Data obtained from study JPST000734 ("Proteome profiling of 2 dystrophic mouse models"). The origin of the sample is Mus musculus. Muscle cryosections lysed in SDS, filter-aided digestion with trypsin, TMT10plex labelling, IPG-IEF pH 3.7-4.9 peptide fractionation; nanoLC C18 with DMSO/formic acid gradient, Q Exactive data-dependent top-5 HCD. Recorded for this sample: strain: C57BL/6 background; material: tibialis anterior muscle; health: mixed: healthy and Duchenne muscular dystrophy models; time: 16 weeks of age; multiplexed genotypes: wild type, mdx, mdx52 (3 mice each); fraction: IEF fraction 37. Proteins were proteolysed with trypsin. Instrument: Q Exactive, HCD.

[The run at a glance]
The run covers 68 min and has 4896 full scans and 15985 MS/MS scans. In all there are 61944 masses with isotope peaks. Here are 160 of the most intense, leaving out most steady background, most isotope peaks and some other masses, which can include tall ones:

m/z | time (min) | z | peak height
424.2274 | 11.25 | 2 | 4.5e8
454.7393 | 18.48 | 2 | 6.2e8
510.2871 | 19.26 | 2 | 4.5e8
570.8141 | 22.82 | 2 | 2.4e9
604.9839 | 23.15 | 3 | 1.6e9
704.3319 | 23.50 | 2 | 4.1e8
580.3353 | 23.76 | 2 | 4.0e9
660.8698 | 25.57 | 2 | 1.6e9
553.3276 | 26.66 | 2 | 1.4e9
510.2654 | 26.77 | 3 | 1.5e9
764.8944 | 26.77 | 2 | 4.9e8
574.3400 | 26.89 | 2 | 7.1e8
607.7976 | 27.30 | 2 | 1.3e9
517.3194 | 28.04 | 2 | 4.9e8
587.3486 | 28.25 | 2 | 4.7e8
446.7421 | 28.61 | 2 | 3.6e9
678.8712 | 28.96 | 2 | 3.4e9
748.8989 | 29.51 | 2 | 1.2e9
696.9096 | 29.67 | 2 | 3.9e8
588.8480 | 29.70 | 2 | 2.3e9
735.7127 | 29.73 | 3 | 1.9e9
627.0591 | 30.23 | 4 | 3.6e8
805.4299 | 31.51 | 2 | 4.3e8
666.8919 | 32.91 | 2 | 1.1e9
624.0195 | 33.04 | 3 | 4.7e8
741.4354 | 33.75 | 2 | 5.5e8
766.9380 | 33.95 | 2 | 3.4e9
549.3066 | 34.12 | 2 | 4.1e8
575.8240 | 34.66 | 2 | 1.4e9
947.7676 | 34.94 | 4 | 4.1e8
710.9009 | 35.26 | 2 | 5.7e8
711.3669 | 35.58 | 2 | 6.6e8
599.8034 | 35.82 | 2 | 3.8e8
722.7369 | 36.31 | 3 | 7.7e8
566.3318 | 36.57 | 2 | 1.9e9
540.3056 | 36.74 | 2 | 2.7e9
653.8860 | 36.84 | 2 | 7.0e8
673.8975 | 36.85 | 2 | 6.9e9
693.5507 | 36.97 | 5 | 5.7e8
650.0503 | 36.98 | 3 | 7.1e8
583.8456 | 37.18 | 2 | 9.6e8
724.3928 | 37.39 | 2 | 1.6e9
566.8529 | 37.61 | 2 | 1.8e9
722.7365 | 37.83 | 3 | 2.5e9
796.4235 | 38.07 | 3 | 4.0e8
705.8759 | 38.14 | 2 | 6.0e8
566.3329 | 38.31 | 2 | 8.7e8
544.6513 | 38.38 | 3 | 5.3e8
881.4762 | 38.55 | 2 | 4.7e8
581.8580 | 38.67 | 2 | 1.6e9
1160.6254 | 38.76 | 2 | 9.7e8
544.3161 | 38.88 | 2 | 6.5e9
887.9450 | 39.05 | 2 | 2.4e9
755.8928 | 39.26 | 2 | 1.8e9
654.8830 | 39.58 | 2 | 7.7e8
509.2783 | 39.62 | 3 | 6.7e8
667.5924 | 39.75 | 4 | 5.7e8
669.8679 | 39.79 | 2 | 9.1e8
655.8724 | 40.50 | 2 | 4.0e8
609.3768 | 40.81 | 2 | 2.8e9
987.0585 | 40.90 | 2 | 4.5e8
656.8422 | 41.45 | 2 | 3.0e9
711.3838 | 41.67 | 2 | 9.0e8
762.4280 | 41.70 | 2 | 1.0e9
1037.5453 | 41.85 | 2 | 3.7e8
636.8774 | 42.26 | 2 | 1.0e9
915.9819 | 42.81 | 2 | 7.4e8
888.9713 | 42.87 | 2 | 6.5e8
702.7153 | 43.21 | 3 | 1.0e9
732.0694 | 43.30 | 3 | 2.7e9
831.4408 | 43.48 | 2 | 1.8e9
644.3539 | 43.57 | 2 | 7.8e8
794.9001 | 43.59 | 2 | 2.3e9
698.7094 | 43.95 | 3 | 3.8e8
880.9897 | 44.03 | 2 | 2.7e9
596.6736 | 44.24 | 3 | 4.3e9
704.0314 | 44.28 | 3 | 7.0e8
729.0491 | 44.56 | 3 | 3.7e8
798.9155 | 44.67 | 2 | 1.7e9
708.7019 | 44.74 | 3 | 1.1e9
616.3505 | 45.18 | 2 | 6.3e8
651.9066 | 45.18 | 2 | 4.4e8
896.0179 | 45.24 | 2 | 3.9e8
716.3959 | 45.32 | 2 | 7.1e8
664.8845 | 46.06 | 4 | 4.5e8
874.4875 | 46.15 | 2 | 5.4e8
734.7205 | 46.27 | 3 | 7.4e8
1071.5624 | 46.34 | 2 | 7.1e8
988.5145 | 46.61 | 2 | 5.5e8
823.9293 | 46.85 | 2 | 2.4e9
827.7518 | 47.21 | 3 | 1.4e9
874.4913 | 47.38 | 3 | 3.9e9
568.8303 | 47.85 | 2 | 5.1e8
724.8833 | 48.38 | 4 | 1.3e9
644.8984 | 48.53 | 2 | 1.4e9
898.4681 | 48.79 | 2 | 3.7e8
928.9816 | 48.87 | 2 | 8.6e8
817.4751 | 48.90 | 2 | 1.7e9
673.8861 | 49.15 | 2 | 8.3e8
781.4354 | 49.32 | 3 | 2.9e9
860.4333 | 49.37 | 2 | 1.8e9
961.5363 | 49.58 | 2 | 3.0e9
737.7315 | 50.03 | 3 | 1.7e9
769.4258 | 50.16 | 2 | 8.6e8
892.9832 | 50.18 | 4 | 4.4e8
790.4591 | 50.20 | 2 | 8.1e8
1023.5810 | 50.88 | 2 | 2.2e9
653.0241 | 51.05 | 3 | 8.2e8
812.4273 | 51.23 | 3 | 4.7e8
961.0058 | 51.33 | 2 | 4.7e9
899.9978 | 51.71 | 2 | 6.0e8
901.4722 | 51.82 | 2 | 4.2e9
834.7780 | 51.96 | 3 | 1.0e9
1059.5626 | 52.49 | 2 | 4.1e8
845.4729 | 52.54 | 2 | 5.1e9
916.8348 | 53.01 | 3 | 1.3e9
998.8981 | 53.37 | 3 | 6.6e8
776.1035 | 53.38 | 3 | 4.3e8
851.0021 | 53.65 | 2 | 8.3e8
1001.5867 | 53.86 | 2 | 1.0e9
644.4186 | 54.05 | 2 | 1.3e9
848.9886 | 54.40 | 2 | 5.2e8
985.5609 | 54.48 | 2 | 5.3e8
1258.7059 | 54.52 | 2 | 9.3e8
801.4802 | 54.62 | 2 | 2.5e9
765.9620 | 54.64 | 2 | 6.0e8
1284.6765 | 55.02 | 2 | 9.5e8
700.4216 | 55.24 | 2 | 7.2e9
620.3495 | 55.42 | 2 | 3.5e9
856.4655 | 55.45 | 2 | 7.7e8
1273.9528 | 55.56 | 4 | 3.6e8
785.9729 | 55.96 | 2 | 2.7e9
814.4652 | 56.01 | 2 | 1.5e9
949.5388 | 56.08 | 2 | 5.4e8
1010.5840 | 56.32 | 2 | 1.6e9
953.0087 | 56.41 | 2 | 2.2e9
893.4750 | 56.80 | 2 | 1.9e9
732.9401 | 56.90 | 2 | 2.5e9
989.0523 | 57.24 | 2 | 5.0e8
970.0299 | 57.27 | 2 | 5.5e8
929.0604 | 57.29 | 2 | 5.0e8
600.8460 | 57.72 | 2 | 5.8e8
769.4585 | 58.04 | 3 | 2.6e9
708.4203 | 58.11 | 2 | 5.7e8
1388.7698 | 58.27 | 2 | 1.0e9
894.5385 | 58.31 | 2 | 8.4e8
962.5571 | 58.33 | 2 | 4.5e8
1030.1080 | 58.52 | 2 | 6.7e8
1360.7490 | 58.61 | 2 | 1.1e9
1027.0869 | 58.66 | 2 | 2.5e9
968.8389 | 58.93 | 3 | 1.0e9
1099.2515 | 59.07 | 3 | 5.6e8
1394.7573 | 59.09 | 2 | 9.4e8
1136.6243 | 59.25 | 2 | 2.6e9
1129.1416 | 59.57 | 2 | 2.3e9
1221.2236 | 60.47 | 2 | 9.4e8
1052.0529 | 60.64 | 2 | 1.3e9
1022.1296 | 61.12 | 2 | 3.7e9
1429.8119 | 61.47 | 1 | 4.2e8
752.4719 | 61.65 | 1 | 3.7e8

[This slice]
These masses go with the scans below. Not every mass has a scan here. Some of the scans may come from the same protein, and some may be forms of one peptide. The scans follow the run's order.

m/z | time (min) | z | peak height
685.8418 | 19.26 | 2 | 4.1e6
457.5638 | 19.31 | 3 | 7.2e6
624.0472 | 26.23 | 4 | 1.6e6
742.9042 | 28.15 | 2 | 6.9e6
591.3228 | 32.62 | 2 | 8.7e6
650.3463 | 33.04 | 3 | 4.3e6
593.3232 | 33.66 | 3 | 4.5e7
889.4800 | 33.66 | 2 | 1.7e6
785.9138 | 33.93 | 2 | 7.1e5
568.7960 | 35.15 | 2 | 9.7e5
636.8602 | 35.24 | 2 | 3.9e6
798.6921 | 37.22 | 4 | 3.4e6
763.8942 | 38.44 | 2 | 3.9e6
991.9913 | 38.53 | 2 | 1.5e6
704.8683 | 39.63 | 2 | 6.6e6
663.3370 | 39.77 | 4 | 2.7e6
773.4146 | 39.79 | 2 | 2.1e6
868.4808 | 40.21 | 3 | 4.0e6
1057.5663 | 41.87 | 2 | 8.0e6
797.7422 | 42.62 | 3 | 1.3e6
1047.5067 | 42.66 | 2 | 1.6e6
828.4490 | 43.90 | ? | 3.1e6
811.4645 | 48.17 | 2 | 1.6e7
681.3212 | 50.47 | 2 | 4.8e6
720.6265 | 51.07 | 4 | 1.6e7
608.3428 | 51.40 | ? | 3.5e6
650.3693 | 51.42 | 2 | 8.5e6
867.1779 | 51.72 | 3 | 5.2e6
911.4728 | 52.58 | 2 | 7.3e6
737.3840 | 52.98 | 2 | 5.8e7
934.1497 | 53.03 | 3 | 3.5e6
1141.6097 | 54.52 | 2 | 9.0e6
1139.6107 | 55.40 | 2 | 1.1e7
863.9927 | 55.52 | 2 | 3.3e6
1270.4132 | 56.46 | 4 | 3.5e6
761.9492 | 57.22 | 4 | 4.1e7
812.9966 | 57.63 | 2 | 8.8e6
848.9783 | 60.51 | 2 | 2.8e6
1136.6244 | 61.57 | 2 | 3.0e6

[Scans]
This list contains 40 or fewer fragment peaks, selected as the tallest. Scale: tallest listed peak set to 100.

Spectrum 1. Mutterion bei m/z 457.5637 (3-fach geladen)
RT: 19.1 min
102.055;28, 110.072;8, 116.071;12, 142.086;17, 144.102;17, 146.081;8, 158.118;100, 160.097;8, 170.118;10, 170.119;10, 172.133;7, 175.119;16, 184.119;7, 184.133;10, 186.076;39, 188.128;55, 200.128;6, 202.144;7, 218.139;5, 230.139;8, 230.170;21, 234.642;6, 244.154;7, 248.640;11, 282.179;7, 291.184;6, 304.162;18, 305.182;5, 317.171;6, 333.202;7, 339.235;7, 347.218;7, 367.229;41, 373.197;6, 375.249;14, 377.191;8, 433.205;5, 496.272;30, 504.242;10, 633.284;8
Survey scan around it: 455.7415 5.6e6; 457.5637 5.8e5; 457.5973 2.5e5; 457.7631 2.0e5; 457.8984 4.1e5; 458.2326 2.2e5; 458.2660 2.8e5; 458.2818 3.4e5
Peptide call: (tmt)-HELEEAEER, 0.99
Fragment matches: {"175.12": "y1", "304.16": "y2", "433.21": "y3", "504.24": "y4", "633.28": "y5", "367.23": "b1", "184.12": "b1++", "496.27": "b2", "248.64": "b2++", "305.18": "b3++", "339.24": "a1", "102.06": "imm E", "110.07": "imm H", "230.17": "intact tag"}

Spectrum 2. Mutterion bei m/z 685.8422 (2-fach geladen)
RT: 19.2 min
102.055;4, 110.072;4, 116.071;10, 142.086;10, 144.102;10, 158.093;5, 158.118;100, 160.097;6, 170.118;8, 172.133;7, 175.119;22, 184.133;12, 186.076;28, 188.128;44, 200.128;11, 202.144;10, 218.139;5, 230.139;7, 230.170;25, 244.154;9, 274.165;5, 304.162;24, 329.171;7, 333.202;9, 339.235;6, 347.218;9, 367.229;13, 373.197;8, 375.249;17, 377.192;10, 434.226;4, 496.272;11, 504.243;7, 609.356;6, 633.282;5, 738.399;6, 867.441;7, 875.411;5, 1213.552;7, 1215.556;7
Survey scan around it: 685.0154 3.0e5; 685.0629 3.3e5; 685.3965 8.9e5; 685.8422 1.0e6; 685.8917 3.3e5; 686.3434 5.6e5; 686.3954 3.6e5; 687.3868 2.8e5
The same neutral mass as scan 1, at another charge and at about the same time. Recurring here: scan 1's b1, b2, y1, y2, y4 and y5.
Peptide call: (tmt)-HELEEAEER, 0.99
Fragment matches: {"175.12": "y1", "304.16": "y2", "504.24": "y4", "633.28": "y5", "875.41": "y7", "367.23": "b1", "496.27": "b2", "609.36": "b3", "738.40": "b4", "867.44": "b5", "434.23": "b5++", "158.09": "y1-NH3", "339.24": "a1", "102.06": "imm E", "110.07": "imm H", "230.17": "intact tag"}

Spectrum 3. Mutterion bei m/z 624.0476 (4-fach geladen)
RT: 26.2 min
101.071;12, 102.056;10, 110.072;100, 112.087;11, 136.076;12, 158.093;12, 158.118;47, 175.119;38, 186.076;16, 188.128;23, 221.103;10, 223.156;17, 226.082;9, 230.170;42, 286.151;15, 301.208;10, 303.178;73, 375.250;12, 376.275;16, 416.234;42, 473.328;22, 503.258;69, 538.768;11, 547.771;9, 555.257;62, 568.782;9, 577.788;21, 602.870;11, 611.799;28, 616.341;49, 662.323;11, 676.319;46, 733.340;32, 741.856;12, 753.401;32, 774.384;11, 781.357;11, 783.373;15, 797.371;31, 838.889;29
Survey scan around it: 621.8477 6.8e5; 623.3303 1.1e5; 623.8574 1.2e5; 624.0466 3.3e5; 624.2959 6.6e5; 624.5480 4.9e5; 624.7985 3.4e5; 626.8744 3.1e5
Peptide call: (tmt)-ADSYDRGDLENQM(ox)HIAEQR, 0.99
Fragment matches: {"175.12": "y1", "303.18": "y2", "616.34": "y5", "753.40": "y6", "301.21": "b1", "416.23": "b2", "781.36": "b5", "555.26": "b8++", "611.80": "b9++", "676.32": "b10++", "733.34": "b11++", "797.37": "b12++", "158.09": "y1-NH3", "286.15": "y2-NH3", "101.07": "imm Q", "102.06": "imm E", "110.07": "imm H", "112.09": "imm R-NH3", "136.08": "imm Y", "230.17": "intact tag"}

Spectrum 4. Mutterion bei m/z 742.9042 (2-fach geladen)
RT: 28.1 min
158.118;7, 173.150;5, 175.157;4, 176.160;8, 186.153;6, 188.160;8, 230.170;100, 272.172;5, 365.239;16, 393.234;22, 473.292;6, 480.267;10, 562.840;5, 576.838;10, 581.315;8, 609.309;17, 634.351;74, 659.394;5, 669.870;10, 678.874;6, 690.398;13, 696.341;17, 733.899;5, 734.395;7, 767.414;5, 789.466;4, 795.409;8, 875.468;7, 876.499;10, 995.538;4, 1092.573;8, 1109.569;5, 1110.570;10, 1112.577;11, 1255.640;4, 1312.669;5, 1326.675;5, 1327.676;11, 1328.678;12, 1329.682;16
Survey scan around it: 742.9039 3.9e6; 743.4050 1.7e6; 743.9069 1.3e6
Peptide call: (tmt)-YSESVK(tmt)DAQ, 0.99
Fragment matches: {"690.40": "y4", "789.47": "y5", "876.50": "y6", "1092.57": "y8", "393.23": "b1", "480.27": "b2", "609.31": "b3", "696.34": "b4", "795.41": "b5", "576.84": "b6++", "634.35": "b7++", "669.87": "b8++", "365.24": "a1", "581.32": "a3", "767.41": "a5", "733.90": "parent-H2O++", "734.40": "parent-NH3++", "473.29": "int(K(tmt)D)", "659.39": "int(SVK(tmt)D)", "230.17": "intact tag"}

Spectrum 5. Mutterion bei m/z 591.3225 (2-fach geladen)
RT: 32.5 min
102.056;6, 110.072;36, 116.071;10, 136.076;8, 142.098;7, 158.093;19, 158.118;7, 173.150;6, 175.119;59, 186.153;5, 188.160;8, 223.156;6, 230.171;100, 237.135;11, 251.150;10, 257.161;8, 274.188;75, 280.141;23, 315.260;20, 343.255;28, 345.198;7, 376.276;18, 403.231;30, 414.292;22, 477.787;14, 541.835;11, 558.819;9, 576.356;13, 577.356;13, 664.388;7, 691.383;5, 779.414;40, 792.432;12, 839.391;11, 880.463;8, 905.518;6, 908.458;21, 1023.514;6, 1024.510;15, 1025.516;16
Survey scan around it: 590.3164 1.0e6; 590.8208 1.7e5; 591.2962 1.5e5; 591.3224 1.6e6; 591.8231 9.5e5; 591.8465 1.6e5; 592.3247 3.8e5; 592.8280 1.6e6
Peptide call: (tmt)-IAYSDEVR, 0.99
Fragment matches: {"175.12": "y1", "274.19": "y2", "403.23": "y3", "839.39": "y7", "343.26": "b1", "414.29": "b2", "577.36": "b3", "664.39": "b4", "779.41": "b5", "908.46": "b6", "158.09": "y1-NH3", "257.16": "y2-NH3", "315.26": "a1", "880.46": "a6", "102.06": "imm E", "136.08": "imm Y", "230.17": "intact tag"}

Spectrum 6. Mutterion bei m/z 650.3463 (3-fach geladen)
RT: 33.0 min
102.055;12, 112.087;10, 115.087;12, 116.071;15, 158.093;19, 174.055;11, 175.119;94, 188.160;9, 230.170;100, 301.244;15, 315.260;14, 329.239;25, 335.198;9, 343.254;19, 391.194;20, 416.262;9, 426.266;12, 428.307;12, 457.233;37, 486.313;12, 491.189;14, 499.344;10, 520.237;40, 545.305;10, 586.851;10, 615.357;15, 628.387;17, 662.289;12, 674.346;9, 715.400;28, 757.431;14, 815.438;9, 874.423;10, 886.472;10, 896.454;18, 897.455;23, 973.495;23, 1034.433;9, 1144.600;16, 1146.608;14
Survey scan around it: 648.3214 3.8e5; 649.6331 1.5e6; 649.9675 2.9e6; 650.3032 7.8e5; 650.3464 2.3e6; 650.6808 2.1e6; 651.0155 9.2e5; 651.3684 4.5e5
Peptide call: (tmt)-LE(me)EAEK(tmt)AADESER, 0.90
Fragment matches: {"175.12": "y1", "391.19": "y3", "520.24": "y4", "343.25": "b1", "486.31": "b2", "615.36": "b3", "815.44": "b5", "586.85": "b6++", "715.40": "b9++", "158.09": "y1-NH3", "315.26": "a1", "102.06": "imm E", "112.09": "imm R-NH3", "230.17": "intact tag"}

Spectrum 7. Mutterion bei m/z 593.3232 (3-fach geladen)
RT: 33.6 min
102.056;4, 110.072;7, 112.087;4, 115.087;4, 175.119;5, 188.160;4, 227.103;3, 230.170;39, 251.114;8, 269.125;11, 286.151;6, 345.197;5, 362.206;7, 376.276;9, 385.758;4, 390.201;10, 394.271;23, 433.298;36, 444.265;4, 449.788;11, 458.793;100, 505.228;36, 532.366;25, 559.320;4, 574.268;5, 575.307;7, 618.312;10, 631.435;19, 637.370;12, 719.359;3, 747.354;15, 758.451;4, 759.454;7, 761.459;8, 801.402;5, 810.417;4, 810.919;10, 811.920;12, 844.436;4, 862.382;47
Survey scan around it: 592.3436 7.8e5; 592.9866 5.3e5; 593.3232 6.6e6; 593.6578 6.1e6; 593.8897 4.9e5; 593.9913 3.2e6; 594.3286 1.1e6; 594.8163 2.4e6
Peptide call: (tmt)-C(cam)DLEDERVVGK(tmt), 0.99
Fragment matches: {"376.28": "y1", "433.30": "y2", "532.37": "y3", "631.44": "y4", "394.27": "y5++", "458.79": "y6++", "637.37": "y9++", "390.20": "b1", "505.23": "b2", "618.31": "b3", "747.35": "b4", "862.38": "b5", "574.27": "b7++", "385.76": "y5-NH3++", "449.79": "y6-H2O++", "362.21": "a1", "719.36": "a4", "286.15": "int(ER)", "102.06": "imm E", "112.09": "imm R-NH3", "230.17": "intact tag"}

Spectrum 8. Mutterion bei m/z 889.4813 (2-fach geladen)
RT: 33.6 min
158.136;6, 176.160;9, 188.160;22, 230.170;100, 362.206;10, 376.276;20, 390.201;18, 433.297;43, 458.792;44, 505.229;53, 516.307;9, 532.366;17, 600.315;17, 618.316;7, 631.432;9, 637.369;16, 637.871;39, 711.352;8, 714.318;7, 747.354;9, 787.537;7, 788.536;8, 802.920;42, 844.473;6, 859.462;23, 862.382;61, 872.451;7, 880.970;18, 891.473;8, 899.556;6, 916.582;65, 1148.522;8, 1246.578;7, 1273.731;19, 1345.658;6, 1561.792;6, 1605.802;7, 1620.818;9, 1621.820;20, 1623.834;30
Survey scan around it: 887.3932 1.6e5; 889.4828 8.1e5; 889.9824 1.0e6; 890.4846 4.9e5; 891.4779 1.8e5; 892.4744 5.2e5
Same neutral mass as scan 7, at another charge and at about the same time. Shared peaks include that scan's b4, b5, y1, y2, y3, y4, y6++ and y9++.
Peptide call: (tmt)-C(cam)DLEDERVVGK(tmt), 0.99
Fragment matches: {"376.28": "y1", "433.30": "y2", "532.37": "y3", "631.43": "y4", "787.54": "y5", "916.58": "y6", "458.79": "y6++", "516.31": "y7++", "1273.73": "y9", "637.37": "y9++", "390.20": "b1", "505.23": "b2", "618.32": "b3", "747.35": "b4", "862.38": "b5", "1345.66": "b9", "899.56": "y6-NH3", "362.21": "a1", "880.97": "parent-NH3++", "230.17": "intact tag"}

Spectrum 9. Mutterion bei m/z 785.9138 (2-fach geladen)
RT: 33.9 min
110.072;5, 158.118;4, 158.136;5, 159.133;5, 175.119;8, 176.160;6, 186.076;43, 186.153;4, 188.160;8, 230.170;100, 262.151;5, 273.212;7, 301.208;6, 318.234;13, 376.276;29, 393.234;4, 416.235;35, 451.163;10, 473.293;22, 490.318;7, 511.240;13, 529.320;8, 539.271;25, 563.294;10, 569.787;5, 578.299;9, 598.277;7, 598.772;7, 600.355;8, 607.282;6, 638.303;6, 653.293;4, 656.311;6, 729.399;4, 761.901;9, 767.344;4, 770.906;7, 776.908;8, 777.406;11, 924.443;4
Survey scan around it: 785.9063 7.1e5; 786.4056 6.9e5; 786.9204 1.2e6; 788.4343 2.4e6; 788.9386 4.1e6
Peptide call: (tmt)-ADIAESQVNK(tmt) with a calcium ion in place of two protons (+37.947 Da) (unlocalised), 0.90
Fragment matches: {"376.28": "y1", "490.32": "y2", "578.30": "y8++", "301.21": "b1", "416.24": "b2", "529.32": "b3", "600.36": "b4", "767.34": "b5", "473.29": "y2-NH3", "569.79": "y8-NH3++", "273.21": "a1", "776.91": "parent-H2O++", "777.41": "parent-NH3++", "230.17": "intact tag"}

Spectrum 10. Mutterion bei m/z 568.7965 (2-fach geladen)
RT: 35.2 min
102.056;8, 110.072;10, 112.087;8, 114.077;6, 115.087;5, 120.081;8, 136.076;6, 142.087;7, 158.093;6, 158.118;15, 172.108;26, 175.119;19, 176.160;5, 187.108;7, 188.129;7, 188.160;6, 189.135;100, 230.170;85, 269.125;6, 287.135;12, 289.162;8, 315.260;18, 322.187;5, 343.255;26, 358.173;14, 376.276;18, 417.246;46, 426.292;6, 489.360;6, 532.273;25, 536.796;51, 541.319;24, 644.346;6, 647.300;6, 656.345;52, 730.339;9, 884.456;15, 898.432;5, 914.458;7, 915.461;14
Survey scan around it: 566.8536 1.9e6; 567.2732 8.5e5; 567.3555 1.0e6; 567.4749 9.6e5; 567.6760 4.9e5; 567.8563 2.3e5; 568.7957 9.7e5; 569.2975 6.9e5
Peptide call: (tmt)-LM(ox)DDLD(me)R, 0.70 / (tmt)-LM(ox)DDLDR(me), 0.20
The site of the modification is ambiguous.
Fragment matches, assuming the first: {"175.12": "y1", "417.25": "y3", "532.27": "y4", "647.30": "y5", "343.26": "b1", "158.09": "y1-NH3", "287.14": "y2-NH3", "730.34": "y6-CH4SO", "426.29": "b2-CH4SO", "541.32": "b3-CH4SO", "656.35": "b4-CH4SO", "315.26": "a1", "536.80": "parent-CH4SO++", "112.09": "imm R-NH3", "230.17": "intact tag"}

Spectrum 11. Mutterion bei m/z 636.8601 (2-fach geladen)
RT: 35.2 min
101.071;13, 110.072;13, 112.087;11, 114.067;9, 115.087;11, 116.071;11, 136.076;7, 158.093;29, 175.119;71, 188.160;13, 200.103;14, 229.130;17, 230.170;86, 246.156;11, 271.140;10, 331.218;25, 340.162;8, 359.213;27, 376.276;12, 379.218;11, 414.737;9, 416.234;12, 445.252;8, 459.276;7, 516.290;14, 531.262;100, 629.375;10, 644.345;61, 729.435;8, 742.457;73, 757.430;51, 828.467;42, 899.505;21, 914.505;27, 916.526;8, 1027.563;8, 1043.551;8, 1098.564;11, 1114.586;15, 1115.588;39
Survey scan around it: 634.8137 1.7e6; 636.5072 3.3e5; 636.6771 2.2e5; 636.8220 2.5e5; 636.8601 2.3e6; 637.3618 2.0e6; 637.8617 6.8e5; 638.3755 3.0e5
Peptide call: (tmt)-EGDLLAAQAR, 0.99
Fragment matches: {"175.12": "y1", "246.16": "y2", "445.25": "y4", "516.29": "y5", "629.38": "y6", "742.46": "y7", "914.51": "y9", "359.21": "b1", "416.23": "b2", "531.26": "b3", "644.35": "b4", "757.43": "b5", "828.47": "b6", "899.51": "b7", "1027.56": "b8", "158.09": "y1-NH3", "229.13": "y2-NH3", "331.22": "a1", "729.44": "a5", "200.10": "int(AQ)", "271.14": "int(AAQ)", "101.07": "imm Q", "112.09": "imm R-NH3", "230.17": "intact tag"}

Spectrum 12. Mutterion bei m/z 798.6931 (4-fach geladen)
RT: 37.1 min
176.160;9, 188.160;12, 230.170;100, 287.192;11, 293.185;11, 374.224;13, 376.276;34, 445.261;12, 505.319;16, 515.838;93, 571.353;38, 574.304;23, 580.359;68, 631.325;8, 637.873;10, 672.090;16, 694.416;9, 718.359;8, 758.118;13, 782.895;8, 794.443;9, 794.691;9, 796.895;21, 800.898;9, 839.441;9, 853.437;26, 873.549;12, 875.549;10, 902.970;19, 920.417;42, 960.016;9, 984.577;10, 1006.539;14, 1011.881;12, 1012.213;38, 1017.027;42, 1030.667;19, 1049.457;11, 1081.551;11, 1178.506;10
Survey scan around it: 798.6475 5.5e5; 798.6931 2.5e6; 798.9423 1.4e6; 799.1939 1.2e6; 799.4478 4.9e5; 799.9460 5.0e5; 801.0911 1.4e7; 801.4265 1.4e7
Peptide call: (tmt)-GSAEGSSDEEGK(tmt)LVIDEPAK(tmt)EK(tmt), 0.99
Fragment matches: {"376.28": "y1", "505.32": "y2", "1030.67": "y5", "515.84": "y5++", "580.36": "y6++", "637.87": "y7++", "694.42": "y8++", "672.09": "y12+++", "758.12": "y14+++", "287.19": "b1", "374.22": "b2", "445.26": "b3", "574.30": "b4", "631.33": "b5", "718.36": "b6", "920.42": "b8", "1049.46": "b9", "1178.51": "b10", "796.90": "b12++", "853.44": "b13++", "902.97": "b14++", "1017.03": "b16++", "1081.55": "b17++", "571.35": "y6-H2O++", "794.44": "parent-NH3++++", "230.17": "intact tag", "794.69": "parent-NH3++++ iso1"}

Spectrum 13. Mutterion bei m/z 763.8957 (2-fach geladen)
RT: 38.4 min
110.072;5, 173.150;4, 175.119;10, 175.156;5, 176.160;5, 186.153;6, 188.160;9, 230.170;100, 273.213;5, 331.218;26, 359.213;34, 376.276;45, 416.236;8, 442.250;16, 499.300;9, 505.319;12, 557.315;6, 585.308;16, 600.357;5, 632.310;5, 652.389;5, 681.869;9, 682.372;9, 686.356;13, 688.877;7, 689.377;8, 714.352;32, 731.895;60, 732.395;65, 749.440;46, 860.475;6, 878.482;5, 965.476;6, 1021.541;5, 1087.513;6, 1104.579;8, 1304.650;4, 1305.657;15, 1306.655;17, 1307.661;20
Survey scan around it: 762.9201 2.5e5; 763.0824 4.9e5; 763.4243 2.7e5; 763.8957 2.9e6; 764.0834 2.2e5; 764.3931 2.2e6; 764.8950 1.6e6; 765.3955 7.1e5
Peptide call: (tmt)-EM(ox)E(me)EPFEK(tmt), 0.90
Fragment matches: {"376.28": "y1", "505.32": "y2", "652.39": "y3", "749.44": "y4", "878.48": "y5", "1021.54": "y6", "359.21": "b1", "860.48": "y5-H2O", "1104.58": "y7-CH4SO", "442.25": "b2-CH4SO", "585.31": "b3-CH4SO", "714.35": "b4-CH4SO", "1087.51": "b7-CH4SO", "331.22": "a1", "731.90": "parent-CH4SO++", "230.17": "intact tag", "732.40": "parent-CH4SO++ iso1"}

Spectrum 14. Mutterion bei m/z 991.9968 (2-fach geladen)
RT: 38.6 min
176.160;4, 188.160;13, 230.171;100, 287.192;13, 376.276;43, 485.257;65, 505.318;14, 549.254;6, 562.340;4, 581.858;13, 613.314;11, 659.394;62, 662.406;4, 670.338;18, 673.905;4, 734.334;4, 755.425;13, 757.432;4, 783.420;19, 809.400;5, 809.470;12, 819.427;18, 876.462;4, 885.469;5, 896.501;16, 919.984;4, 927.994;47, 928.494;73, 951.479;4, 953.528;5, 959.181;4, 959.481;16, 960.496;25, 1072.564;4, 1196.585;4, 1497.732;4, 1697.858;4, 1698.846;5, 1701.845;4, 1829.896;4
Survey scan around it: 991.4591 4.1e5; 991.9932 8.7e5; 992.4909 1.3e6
Peptide call: (tmt)-GM(ox)DQGLLGM(ox)C(cam)PGEK(tmt), 0.99
Fragment matches: {"376.28": "y1", "505.32": "y2", "562.34": "y3", "659.39": "y4", "819.43": "y5", "287.19": "b1", "549.25": "b3", "734.33": "b5", "960.50": "b7", "959.48": "y7-CH4SO", "1072.56": "y8-CH4SO", "485.26": "b3-CH4SO", "613.31": "b4-CH4SO", "670.34": "b5-CH4SO", "783.42": "b6-CH4SO", "896.50": "b7-CH4SO", "953.53": "b8-CH4SO", "230.17": "intact tag"}

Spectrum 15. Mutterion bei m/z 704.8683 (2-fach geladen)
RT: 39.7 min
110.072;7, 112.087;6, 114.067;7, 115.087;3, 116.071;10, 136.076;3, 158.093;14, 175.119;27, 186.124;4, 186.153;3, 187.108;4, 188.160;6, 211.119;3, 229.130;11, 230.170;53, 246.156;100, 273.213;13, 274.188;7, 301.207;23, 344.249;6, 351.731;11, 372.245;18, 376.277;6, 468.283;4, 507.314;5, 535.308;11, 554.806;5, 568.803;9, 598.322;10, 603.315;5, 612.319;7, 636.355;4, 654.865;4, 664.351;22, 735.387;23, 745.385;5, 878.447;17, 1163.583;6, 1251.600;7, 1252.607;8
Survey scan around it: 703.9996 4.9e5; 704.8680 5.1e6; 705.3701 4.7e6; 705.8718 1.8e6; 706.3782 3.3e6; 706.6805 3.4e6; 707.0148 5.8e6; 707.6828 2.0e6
Peptide call: (tmt)-AAYEAE(me)LGDAR, 0.90
Fragment matches: {"175.12": "y1", "246.16": "y2", "745.39": "y7", "301.21": "b1", "372.25": "b2", "535.31": "b3", "664.35": "b4", "735.39": "b5", "878.45": "b6", "1163.58": "b9", "158.09": "y1-NH3", "229.13": "y2-NH3", "273.21": "a1", "344.25": "a2", "507.31": "a3", "636.36": "a4", "112.09": "imm R-NH3", "136.08": "imm Y", "230.17": "intact tag"}

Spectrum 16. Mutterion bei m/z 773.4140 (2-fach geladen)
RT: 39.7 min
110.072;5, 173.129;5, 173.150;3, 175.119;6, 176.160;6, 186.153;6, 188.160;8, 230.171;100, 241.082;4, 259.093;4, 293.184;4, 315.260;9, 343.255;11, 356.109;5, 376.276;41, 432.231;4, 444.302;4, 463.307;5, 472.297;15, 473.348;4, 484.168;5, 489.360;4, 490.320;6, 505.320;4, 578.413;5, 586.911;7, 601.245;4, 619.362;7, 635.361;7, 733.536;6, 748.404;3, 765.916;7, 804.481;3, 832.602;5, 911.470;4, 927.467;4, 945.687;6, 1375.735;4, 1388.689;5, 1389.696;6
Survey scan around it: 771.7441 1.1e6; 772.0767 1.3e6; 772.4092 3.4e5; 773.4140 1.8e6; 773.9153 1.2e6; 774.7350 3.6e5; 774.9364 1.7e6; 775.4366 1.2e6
Peptide call: (tmt)-LEYYENEK(tmt), 0.99
Fragment matches: {"376.28": "y1", "505.32": "y2", "619.36": "y3", "748.40": "y4", "911.47": "y5", "343.26": "b1", "472.30": "b2", "635.36": "b3", "927.47": "b5", "315.26": "a1", "444.30": "a2", "230.17": "intact tag"}

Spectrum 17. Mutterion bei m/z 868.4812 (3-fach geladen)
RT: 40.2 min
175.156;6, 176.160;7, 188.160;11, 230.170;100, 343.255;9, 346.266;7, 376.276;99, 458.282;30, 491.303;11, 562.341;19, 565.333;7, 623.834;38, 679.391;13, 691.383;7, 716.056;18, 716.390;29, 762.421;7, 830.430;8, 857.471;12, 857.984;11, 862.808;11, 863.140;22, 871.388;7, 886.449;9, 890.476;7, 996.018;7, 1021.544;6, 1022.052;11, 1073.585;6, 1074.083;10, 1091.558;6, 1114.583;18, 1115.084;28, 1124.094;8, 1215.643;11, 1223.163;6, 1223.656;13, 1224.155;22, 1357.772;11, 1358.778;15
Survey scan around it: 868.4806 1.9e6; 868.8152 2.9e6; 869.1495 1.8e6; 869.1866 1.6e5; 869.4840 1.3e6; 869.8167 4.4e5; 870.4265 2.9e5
Peptide call: (tmt)-LDK(tmt)ENAIDRAEQAEADK(tmt), 0.50 / (tmt)-LDK(tmt)ENALDRAEQAEADK(tmt), 0.50
The sequence fits with Ile and with Leu.
Fragment matches, assuming the first: {"376.28": "y1", "491.30": "y2", "562.34": "y3", "691.38": "y4", "762.42": "y5", "890.48": "y6", "623.83": "y9++", "830.43": "y13++", "1073.59": "y15++", "716.06": "y15+++", "343.26": "b1", "458.28": "b2", "565.33": "b6++", "1357.77": "b8", "679.39": "b8++", "1021.54": "b14++", "1114.58": "b16++", "862.81": "parent-NH3+++", "230.17": "intact tag", "716.39": "y15+++ iso1", "863.14": "parent-NH3+++ iso1", "1022.05": "b14++ iso1", "1074.08": "y15++ iso1", "1115.08": "b16++ iso1", "1358.78": "b8 iso1"}

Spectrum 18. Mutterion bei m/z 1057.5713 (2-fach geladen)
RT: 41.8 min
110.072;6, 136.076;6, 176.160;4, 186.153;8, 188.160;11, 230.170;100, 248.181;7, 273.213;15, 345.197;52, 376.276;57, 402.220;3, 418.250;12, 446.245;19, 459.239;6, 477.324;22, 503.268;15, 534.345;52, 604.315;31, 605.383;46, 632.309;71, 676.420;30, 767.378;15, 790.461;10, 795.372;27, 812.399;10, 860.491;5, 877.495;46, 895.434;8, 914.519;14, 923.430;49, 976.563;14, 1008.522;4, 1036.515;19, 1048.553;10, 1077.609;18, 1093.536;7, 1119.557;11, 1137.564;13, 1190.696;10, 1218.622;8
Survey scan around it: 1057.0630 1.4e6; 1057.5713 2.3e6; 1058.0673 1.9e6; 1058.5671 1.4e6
Peptide call: unknown

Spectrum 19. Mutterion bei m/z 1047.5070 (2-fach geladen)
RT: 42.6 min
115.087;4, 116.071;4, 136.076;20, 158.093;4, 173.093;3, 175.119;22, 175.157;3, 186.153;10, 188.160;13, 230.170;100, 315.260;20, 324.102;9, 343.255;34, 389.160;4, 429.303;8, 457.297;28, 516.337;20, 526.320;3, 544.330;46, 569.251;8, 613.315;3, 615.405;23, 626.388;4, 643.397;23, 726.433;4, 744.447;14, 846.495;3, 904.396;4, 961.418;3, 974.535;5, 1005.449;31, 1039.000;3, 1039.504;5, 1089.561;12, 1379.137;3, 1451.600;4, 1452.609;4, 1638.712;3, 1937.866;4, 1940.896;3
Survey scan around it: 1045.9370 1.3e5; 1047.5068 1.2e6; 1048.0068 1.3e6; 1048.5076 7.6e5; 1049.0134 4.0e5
Peptide call: (tmt)-LNSVTTEDTATYYC(cam)AR, 0.99
Fragment matches: {"175.12": "y1", "569.25": "y4", "904.40": "y7", "1005.45": "y8", "1451.60": "y12", "343.26": "b1", "457.30": "b2", "544.33": "b3", "643.40": "b4", "744.45": "b5", "974.54": "b7", "1089.56": "b8", "158.09": "y1-NH3", "389.16": "y3-NH3", "526.32": "b3-H2O", "726.43": "b5-H2O", "315.26": "a1", "429.30": "a2", "516.34": "a3", "615.41": "a4", "1039.00": "parent-NH3++", "173.09": "int(TA)", "324.10": "int(YC(cam))", "136.08": "imm Y", "230.17": "intact tag", "1039.50": "parent-NH3++ iso1", "1452.61": "y12 iso1"}

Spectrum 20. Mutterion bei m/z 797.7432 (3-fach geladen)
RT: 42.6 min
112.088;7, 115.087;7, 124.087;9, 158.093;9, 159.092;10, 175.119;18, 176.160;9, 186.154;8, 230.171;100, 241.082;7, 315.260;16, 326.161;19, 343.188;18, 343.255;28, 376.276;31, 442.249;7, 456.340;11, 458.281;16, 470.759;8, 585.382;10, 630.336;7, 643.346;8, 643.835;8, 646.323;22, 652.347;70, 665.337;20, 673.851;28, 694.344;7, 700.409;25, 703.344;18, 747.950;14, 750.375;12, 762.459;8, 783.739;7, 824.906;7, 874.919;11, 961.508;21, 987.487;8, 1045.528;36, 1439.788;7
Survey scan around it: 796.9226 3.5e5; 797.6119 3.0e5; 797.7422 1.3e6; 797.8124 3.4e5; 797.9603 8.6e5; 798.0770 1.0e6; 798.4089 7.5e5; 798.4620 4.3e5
Peptide call: (tmt)-LIEDTEDWRPRTGTTQ(deam)SR, 0.35 / another sequence or form, 0.65
Fragment matches: {"175.12": "y1", "673.85": "y11++", "343.26": "b1", "456.34": "b2", "585.38": "b3", "700.41": "b4", "1045.53": "b7", "158.09": "y1-NH3", "987.49": "y9-NH3", "665.34": "y11-NH3++", "315.26": "a1", "112.09": "imm R-NH3", "159.09": "imm W", "230.17": "intact tag"}

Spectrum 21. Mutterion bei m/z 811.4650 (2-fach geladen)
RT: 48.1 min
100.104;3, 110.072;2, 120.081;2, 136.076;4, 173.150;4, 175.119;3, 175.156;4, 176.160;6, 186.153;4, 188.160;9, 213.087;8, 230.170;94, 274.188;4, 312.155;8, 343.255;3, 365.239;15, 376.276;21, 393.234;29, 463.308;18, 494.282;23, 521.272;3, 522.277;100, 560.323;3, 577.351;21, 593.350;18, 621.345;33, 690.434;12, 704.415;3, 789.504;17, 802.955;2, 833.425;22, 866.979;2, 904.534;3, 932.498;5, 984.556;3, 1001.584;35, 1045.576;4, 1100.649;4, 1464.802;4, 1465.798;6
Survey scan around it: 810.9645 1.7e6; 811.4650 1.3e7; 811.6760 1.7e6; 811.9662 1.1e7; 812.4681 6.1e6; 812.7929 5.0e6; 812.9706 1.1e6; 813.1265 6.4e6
Peptide call: (tmt)-YEVPDVINSK(tmt), 0.99
Fragment matches: {"376.28": "y1", "463.31": "y2", "577.35": "y3", "690.43": "y4", "789.50": "y5", "904.53": "y6", "1001.58": "y7", "1100.65": "y8", "393.23": "b1", "522.28": "b2", "621.35": "b3", "833.43": "b5", "932.50": "b6", "1045.58": "b7", "560.32": "y3-NH3", "984.56": "y7-NH3", "365.24": "a1", "494.28": "a2", "593.35": "a3", "802.96": "parent-NH3++", "213.09": "int(PD)", "312.16": "int(VPD)", "136.08": "imm Y", "230.17": "intact tag"}

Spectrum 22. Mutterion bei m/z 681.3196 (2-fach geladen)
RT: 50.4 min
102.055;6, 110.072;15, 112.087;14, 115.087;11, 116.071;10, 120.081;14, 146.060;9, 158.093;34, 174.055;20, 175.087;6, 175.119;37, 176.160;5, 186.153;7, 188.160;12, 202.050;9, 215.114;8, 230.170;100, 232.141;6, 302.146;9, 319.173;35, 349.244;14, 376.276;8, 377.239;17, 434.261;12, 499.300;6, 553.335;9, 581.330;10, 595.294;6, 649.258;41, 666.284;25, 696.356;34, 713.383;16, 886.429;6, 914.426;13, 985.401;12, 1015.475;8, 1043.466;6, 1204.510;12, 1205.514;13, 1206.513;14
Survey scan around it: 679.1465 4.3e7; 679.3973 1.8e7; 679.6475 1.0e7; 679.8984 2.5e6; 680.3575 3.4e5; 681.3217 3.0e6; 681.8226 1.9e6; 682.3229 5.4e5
Peptide call: (tmt)-FGFDW(diox)ESGR, 0.90
Fragment matches: {"175.12": "y1", "232.14": "y2", "319.17": "y3", "666.28": "y5", "985.40": "y8", "377.24": "b1", "434.26": "b2", "581.33": "b3", "696.36": "b4", "914.43": "b5", "1043.47": "b6", "158.09": "y1-NH3", "215.11": "y2-NH3", "302.15": "y3-NH3", "649.26": "y5-NH3", "349.24": "a1", "553.34": "a3", "886.43": "a5", "1015.48": "a6", "102.06": "imm E", "112.09": "imm R-NH3", "120.08": "imm F", "230.17": "intact tag"}

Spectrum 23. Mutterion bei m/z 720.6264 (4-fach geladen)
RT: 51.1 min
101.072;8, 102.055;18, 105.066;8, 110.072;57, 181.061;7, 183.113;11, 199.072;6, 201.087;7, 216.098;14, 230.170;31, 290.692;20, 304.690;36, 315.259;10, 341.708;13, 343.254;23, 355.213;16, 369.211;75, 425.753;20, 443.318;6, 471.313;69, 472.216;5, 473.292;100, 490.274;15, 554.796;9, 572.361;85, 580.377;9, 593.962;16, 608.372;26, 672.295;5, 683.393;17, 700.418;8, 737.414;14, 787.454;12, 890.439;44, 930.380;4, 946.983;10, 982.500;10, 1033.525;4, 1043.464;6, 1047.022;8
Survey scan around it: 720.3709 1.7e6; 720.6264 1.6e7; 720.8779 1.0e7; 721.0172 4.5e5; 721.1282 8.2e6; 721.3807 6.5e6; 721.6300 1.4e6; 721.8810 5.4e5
Peptide call: (tmt)-IQHELEEAEERADIAESQVN(-nh3)K(tmt), 0.35 / (tmt)-LQHELEEAEERADIAESQVN(-nh3)K(tmt), 0.35 / another sequence or form, 0.30
The sequence fits with Ile and with Leu.
Fragment matches, assuming the first: {"473.29": "y2", "572.36": "y3", "700.42": "y4", "787.45": "y5", "343.25": "b1", "471.31": "b2", "608.37": "b3", "304.69": "b3++", "737.41": "b4", "369.21": "b4++", "425.75": "b5++", "490.27": "b6++", "554.80": "b7++", "890.44": "b13++", "593.96": "b13+++", "946.98": "b14++", "982.50": "b15++", "1047.02": "b16++", "683.39": "y4-NH3", "315.26": "a1", "443.32": "a2", "580.38": "a3", "201.09": "int(EA)", "216.10": "int(SQ)", "472.22": "int(ERAD)", "101.07": "imm Q", "102.06": "imm E", "110.07": "imm H", "230.17": "intact tag"}

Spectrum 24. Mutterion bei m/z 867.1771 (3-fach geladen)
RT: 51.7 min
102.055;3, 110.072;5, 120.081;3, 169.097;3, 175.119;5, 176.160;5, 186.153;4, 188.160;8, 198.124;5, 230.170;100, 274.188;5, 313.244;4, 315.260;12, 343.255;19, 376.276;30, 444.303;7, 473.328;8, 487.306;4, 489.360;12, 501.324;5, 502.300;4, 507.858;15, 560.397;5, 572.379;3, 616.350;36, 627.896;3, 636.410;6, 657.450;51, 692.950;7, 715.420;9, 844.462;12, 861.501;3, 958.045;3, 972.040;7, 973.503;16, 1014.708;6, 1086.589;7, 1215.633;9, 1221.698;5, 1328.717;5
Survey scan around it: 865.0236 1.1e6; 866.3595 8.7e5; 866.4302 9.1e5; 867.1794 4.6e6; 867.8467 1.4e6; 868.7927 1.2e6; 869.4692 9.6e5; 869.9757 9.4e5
Peptide call: (tmt)-LTGDVEELEIQEK(tmt)PALK(tmt), 0.99
Fragment matches: {"376.28": "y1", "489.36": "y2", "560.40": "y3", "657.45": "y4", "1014.71": "y5", "507.86": "y5++", "572.38": "y6++", "636.41": "y7++", "692.95": "y8++", "343.26": "b1", "444.30": "b2", "501.32": "b3", "616.35": "b4", "715.42": "b5", "844.46": "b6", "973.50": "b7", "1086.59": "b8", "1215.63": "b9", "1328.72": "b10", "972.04": "b13++", "627.90": "y7-NH3++", "315.26": "a1", "473.33": "a3", "861.50": "parent-NH3+++", "169.10": "int(PA)", "487.31": "int(EK(tmt))", "102.06": "imm E", "230.17": "intact tag"}

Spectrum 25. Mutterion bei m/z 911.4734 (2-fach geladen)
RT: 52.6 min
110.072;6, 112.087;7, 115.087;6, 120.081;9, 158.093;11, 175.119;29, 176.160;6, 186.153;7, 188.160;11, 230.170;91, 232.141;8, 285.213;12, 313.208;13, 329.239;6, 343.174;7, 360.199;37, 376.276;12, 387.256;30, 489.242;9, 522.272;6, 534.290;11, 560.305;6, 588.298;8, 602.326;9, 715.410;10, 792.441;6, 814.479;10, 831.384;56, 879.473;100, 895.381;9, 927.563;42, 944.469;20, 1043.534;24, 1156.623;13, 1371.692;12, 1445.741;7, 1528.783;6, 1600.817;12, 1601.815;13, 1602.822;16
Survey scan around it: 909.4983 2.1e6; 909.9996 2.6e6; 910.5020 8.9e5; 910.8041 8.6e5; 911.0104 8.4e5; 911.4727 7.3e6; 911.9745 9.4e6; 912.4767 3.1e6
Peptide call: (tmt)-M(ox)GW(diox)QDIVLLEQGR, 0.85 / another sequence or form, 0.15
Fragment matches: {"175.12": "y1", "232.14": "y2", "360.20": "y3", "489.24": "y4", "602.33": "y5", "715.41": "y6", "814.48": "y7", "927.56": "y8", "1445.74": "y12", "895.38": "b5", "158.09": "y1-NH3", "343.17": "y3-NH3", "1371.69": "y11-NH3", "588.30": "b3-CH4SO", "831.38": "b5-CH4SO", "944.47": "b6-CH4SO", "1043.53": "b7-CH4SO", "1156.62": "b8-CH4SO", "879.47": "parent-CH4SO++", "112.09": "imm R-NH3", "230.17": "intact tag"}

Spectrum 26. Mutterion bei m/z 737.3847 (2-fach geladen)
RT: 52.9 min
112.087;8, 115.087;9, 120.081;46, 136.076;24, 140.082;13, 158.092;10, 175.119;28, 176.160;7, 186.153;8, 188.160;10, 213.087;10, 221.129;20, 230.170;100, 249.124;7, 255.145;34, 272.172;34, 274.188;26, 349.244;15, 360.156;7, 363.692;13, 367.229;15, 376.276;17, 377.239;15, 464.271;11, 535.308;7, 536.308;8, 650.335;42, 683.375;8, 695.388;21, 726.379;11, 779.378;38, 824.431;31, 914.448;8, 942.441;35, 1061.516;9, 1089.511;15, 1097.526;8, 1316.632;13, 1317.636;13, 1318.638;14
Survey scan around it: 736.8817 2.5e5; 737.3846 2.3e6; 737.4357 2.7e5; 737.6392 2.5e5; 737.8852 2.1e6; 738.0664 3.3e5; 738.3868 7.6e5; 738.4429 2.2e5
Peptide call: (tmt)-FSADEYFIPR, 0.99
Fragment matches: {"175.12": "y1", "272.17": "y2", "695.39": "y5", "824.43": "y6", "1097.53": "y9", "377.24": "b1", "464.27": "b2", "535.31": "b3", "650.34": "b4", "779.38": "b5", "942.44": "b6", "1089.51": "b7", "158.09": "y1-NH3", "255.15": "y2-NH3", "349.24": "a1", "914.45": "a6", "1061.52": "a7", "112.09": "imm R-NH3", "120.08": "imm F", "136.08": "imm Y", "230.17": "intact tag"}

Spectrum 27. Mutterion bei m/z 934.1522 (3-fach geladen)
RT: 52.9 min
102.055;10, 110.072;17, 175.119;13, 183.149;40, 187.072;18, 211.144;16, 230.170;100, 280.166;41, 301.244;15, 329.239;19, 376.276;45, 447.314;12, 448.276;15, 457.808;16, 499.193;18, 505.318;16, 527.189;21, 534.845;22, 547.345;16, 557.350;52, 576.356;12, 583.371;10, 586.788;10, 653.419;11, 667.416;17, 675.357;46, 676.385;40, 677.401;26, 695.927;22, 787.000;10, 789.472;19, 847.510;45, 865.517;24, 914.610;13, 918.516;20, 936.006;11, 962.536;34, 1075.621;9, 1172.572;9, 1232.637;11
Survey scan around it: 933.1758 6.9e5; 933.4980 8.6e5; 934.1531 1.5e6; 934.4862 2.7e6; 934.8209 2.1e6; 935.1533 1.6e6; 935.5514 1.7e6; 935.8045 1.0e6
Peptide call: (tmt)-FAVELEGEQPISVPPSTN(deam)HTVYR, 0.85 / another sequence or form, 0.15
Fragment matches: {"175.12": "y1", "675.36": "y5", "1172.57": "y10", "586.79": "y10++", "448.28": "b2", "547.35": "b3", "676.39": "b4", "789.47": "b5", "918.52": "b6", "1232.64": "b9", "102.06": "imm E", "110.07": "imm H", "230.17": "intact tag"}

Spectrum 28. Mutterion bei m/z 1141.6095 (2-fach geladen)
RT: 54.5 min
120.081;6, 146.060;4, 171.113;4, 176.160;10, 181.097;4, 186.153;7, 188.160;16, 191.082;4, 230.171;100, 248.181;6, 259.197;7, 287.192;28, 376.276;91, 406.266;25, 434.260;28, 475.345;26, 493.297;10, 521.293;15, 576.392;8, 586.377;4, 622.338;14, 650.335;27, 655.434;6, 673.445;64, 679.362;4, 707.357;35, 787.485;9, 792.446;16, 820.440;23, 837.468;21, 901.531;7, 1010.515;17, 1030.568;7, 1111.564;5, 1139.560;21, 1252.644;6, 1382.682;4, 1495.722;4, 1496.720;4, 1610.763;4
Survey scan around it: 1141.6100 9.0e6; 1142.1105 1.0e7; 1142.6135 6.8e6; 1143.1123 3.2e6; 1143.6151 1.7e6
Peptide call: (tmt)-GFSEGLW(kyn)EIENNPTVK(tmt), 0.90
Fragment matches: {"376.28": "y1", "475.35": "y2", "576.39": "y3", "673.45": "y4", "787.49": "y5", "901.53": "y6", "1030.57": "y7", "287.19": "b1", "434.26": "b2", "521.29": "b3", "650.34": "b4", "707.36": "b5", "820.44": "b6", "1010.52": "b7", "1139.56": "b8", "1252.64": "b9", "1495.72": "b11", "655.43": "y4-H2O", "259.20": "a1", "406.27": "a2", "493.30": "a3", "622.34": "a4", "679.36": "a5", "792.45": "a6", "1111.56": "a8", "171.11": "int(GL)", "120.08": "imm F", "230.17": "intact tag", "1496.72": "b11 iso1"}

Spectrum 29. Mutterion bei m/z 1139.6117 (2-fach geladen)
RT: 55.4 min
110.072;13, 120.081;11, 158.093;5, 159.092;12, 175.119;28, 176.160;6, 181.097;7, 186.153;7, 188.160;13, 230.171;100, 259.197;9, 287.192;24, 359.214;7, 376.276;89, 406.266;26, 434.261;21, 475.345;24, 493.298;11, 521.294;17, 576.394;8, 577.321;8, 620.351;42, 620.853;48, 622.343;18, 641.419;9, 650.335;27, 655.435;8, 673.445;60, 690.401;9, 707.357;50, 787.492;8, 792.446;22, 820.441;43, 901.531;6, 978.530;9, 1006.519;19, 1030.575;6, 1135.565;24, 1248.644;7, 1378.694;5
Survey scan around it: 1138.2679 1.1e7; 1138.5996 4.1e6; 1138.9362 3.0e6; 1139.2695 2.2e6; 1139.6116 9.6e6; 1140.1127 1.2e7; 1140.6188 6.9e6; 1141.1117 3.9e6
Compared with scan 28, the neutral mass is about 4.00 Da lighter. Recurring here: that scan's b6, y1, y2, y3, y4, y5, y6 and y7. Shifted by that mass: that scan's b7 to 1006.52, b8 to 1135.57, b9 to 1248.64.
Peptide call: (tmt)-GFSEGLWEIENNPTVK(tmt), 0.99
Fragment matches: {"376.28": "y1", "475.35": "y2", "576.39": "y3", "673.45": "y4", "787.49": "y5", "901.53": "y6", "1030.58": "y7", "287.19": "b1", "434.26": "b2", "521.29": "b3", "650.34": "b4", "707.36": "b5", "820.44": "b6", "1006.52": "b7", "1135.57": "b8", "1248.64": "b9", "655.44": "y4-H2O", "259.20": "a1", "406.27": "a2", "493.30": "a3", "622.34": "a4", "792.45": "a6", "978.53": "a7", "120.08": "imm F", "159.09": "imm W", "230.17": "intact tag"}

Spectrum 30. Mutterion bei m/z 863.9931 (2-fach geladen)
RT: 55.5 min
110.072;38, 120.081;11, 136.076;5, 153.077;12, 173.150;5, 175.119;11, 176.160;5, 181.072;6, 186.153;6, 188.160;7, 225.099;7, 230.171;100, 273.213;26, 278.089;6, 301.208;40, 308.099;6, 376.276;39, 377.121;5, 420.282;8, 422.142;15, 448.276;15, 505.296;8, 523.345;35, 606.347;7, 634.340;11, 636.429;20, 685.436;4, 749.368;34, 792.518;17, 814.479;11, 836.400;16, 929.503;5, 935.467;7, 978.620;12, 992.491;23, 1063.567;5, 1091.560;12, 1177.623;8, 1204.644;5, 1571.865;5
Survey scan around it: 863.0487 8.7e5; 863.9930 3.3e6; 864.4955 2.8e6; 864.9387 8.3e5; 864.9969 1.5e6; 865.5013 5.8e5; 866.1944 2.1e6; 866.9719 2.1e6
Peptide call: (tmt)-AFGEDSVGVIFK(tmt), 0.99
Fragment matches: {"376.28": "y1", "523.35": "y2", "636.43": "y3", "792.52": "y5", "978.62": "y7", "301.21": "b1", "448.28": "b2", "505.30": "b3", "634.34": "b4", "749.37": "b5", "836.40": "b6", "935.47": "b7", "992.49": "b8", "1091.56": "b9", "1204.64": "b10", "273.21": "a1", "420.28": "a2", "606.35": "a4", "1063.57": "a9", "120.08": "imm F", "230.17": "intact tag"}

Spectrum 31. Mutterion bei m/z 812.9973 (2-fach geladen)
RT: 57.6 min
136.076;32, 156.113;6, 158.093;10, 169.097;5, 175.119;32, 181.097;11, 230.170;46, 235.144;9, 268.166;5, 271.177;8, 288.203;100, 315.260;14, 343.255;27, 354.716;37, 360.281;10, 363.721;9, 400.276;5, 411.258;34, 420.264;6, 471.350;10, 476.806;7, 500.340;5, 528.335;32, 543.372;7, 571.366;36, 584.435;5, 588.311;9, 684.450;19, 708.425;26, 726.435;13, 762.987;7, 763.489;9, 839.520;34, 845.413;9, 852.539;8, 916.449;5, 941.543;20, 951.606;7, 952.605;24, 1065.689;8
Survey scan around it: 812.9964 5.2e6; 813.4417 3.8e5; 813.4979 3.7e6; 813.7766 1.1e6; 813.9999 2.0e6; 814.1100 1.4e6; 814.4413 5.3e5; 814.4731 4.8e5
Peptide call: (tmt)-LK(succ)LPAVVTADLR, 0.90
Fragment matches: {"175.12": "y1", "288.20": "y2", "941.54": "y9", "343.26": "b1", "571.37": "b2", "684.45": "b3", "852.54": "b5", "951.61": "b6", "158.09": "y1-NH3", "271.18": "y2-NH3", "763.49": "b4-H2O", "315.26": "a1", "543.37": "a2", "169.10": "int(PA)", "268.17": "int(PAV)", "230.17": "intact tag"}

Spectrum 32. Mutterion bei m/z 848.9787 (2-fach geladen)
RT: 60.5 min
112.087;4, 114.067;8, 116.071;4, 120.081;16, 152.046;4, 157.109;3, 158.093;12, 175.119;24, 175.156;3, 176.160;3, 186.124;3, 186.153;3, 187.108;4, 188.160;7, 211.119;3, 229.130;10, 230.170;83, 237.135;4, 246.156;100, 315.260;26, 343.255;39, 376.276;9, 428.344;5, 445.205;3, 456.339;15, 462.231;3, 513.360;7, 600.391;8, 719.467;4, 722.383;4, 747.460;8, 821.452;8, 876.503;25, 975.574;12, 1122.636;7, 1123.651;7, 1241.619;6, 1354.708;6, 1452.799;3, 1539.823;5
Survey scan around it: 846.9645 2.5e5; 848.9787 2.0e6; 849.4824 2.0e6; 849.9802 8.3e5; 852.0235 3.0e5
Peptide call: (tmt)-LLGSFEVFITDAR, 0.99
Fragment matches: {"175.12": "y1", "246.16": "y2", "462.23": "y4", "722.38": "y6", "821.45": "y7", "1241.62": "y11", "1354.71": "y12", "343.26": "b1", "456.34": "b2", "513.36": "b3", "600.39": "b4", "747.46": "b5", "876.50": "b6", "975.57": "b7", "1122.64": "b8", "157.11": "y1-H2O", "158.09": "y1-NH3", "229.13": "y2-NH3", "445.21": "y4-NH3", "315.26": "a1", "428.34": "a2", "719.47": "a5", "112.09": "imm R-NH3", "120.08": "imm F", "230.17": "intact tag"}

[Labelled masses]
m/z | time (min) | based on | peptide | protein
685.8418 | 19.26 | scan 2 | (tmt)-HELEEAEER | Myh4 (or a close relative)
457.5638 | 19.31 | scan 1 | (tmt)-HELEEAEER | Myh4 (or a close relative)
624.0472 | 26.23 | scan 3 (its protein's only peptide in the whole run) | (tmt)-ADSYDRGDLENQM(ox)HIAEQR | Arih2 (rests on one peptide)
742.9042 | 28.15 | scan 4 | (tmt)-YSESVK(tmt)DAQ | Tpm2
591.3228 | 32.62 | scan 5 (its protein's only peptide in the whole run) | (tmt)-IAYSDEVR | Vti1a (rests on one peptide)
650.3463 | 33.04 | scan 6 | (tmt)-LE(me)EAEK(tmt)AADESER | Tpm2 (or a close relative)
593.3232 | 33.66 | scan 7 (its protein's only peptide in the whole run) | (tmt)-C(cam)DLEDERVVGK(tmt) | Rap1a (or a close relative) (rests on one peptide)
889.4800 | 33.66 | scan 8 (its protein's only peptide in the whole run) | (tmt)-C(cam)DLEDERVVGK(tmt) | Rap1a (or a close relative) (rests on one peptide)
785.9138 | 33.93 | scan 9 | (tmt)-ADIAESQVNK(tmt), carrying a calcium ion in place of two protons (+37.947 Da) at an undetermined site | Myh4 (or a close relative)
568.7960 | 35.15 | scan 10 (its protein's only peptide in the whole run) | (tmt)-LM(ox)DDLD(me)R (site uncertain) | S100a6 (rests on one peptide)
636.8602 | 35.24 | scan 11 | (tmt)-EGDLLAAQAR | Lmna
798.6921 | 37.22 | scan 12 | (tmt)-GSAEGSSDEEGK(tmt)LVIDEPAK(tmt)EK(tmt) | Hdgf
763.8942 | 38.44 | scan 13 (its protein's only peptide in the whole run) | (tmt)-EM(ox)E(me)EPFEK(tmt) | Adsl (rests on one peptide)
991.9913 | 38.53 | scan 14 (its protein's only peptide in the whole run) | (tmt)-GM(ox)DQGLLGM(ox)C(cam)PGEK(tmt) | Fkbp10 (rests on one peptide)
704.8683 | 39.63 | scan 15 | (tmt)-AAYEAE(me)LGDAR | Lmna
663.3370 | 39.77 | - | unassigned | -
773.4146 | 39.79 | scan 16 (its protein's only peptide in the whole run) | (tmt)-LEYYENEK(tmt) | Irs1 (rests on one peptide)
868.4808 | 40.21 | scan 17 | (tmt)-LDK(tmt)ENAIDRAEQAEADK(tmt) (I or L uncertain) | Tpm2 (or a close relative)
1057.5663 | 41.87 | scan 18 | unassigned | -
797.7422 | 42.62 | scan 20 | (tmt)-LIEDTEDWRPRTGTTQ(deam)SR (only a guess) | Pdlim5, if the peptide is right
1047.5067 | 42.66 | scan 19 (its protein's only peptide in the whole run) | (tmt)-LNSVTTEDTATYYC(cam)AR | Ighv3-6 (or a close relative) (rests on one peptide)
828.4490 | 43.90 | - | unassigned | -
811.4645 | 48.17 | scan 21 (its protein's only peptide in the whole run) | (tmt)-YEVPDVINSK(tmt) | Ganc (or a close relative) (rests on one peptide)
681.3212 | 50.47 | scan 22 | (tmt)-FGFDW(diox)ESGR | Usp24
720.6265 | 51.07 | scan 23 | (tmt)-IQHELEEAEERADIAESQVN(-nh3)K(tmt) (only a guess) | Myh4 (or a close relative), if the peptide is right
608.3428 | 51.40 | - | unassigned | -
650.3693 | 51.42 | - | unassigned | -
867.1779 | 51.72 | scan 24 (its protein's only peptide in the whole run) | (tmt)-LTGDVEELEIQEK(tmt)PALK(tmt) | Cpsf3 (rests on one peptide)
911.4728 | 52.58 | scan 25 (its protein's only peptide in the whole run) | (tmt)-M(ox)GW(diox)QDIVLLEQGR | Pdpr (rests on one peptide)
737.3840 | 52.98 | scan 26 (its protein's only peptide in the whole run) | (tmt)-FSADEYFIPR | Zbtb8os (rests on one peptide)
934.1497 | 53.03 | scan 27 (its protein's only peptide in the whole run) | (tmt)-FAVELEGEQPISVPPSTN(deam)HTVYR | Aldh4a1 (rests on one peptide)
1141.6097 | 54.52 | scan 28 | (tmt)-GFSEGLW(kyn)EIENNPTVK(tmt) | Hdgf
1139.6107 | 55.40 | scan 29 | (tmt)-GFSEGLWEIENNPTVK(tmt) | Hdgf
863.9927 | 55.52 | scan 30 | (tmt)-AFGEDSVGVIFK(tmt) | Pik3cb
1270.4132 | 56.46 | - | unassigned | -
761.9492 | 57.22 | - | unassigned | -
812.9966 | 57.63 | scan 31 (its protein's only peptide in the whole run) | (tmt)-LK(succ)LPAVVTADLR | Etfb (rests on one peptide)
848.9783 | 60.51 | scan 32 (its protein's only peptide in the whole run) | (tmt)-LLGSFEVFITDAR | Rsl1d1 (rests on one peptide)
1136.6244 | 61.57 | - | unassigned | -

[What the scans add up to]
- Scans 1, 2 and 9: 2 peptides of Myosin-4 (Myh4, Q5SX39). These scans cover residues 1905-1923 of its 1939 residues. Each could also come from a close relative. Scan 23 may belong here too.
- Scans 4, 6 and 17: 3 peptides of Tropomyosin beta chain (Tpm2, P58774). These scans cover residues 13-29, 60-68 and 113-125 of its 284 residues. 2 of the peptides could also come from a close relative.
- Scans 11 and 15: 2 peptides of Prelamin-A/C (Lmna, P48678). These scans cover residues 79-89 and 124-133 of its 665 residues.
- Scans 12, 28 and 29: 2 peptides of Hepatoma-derived growth factor (Hdgf, P51859). These scans cover residues 81-96 and 127-148 of its 237 residues.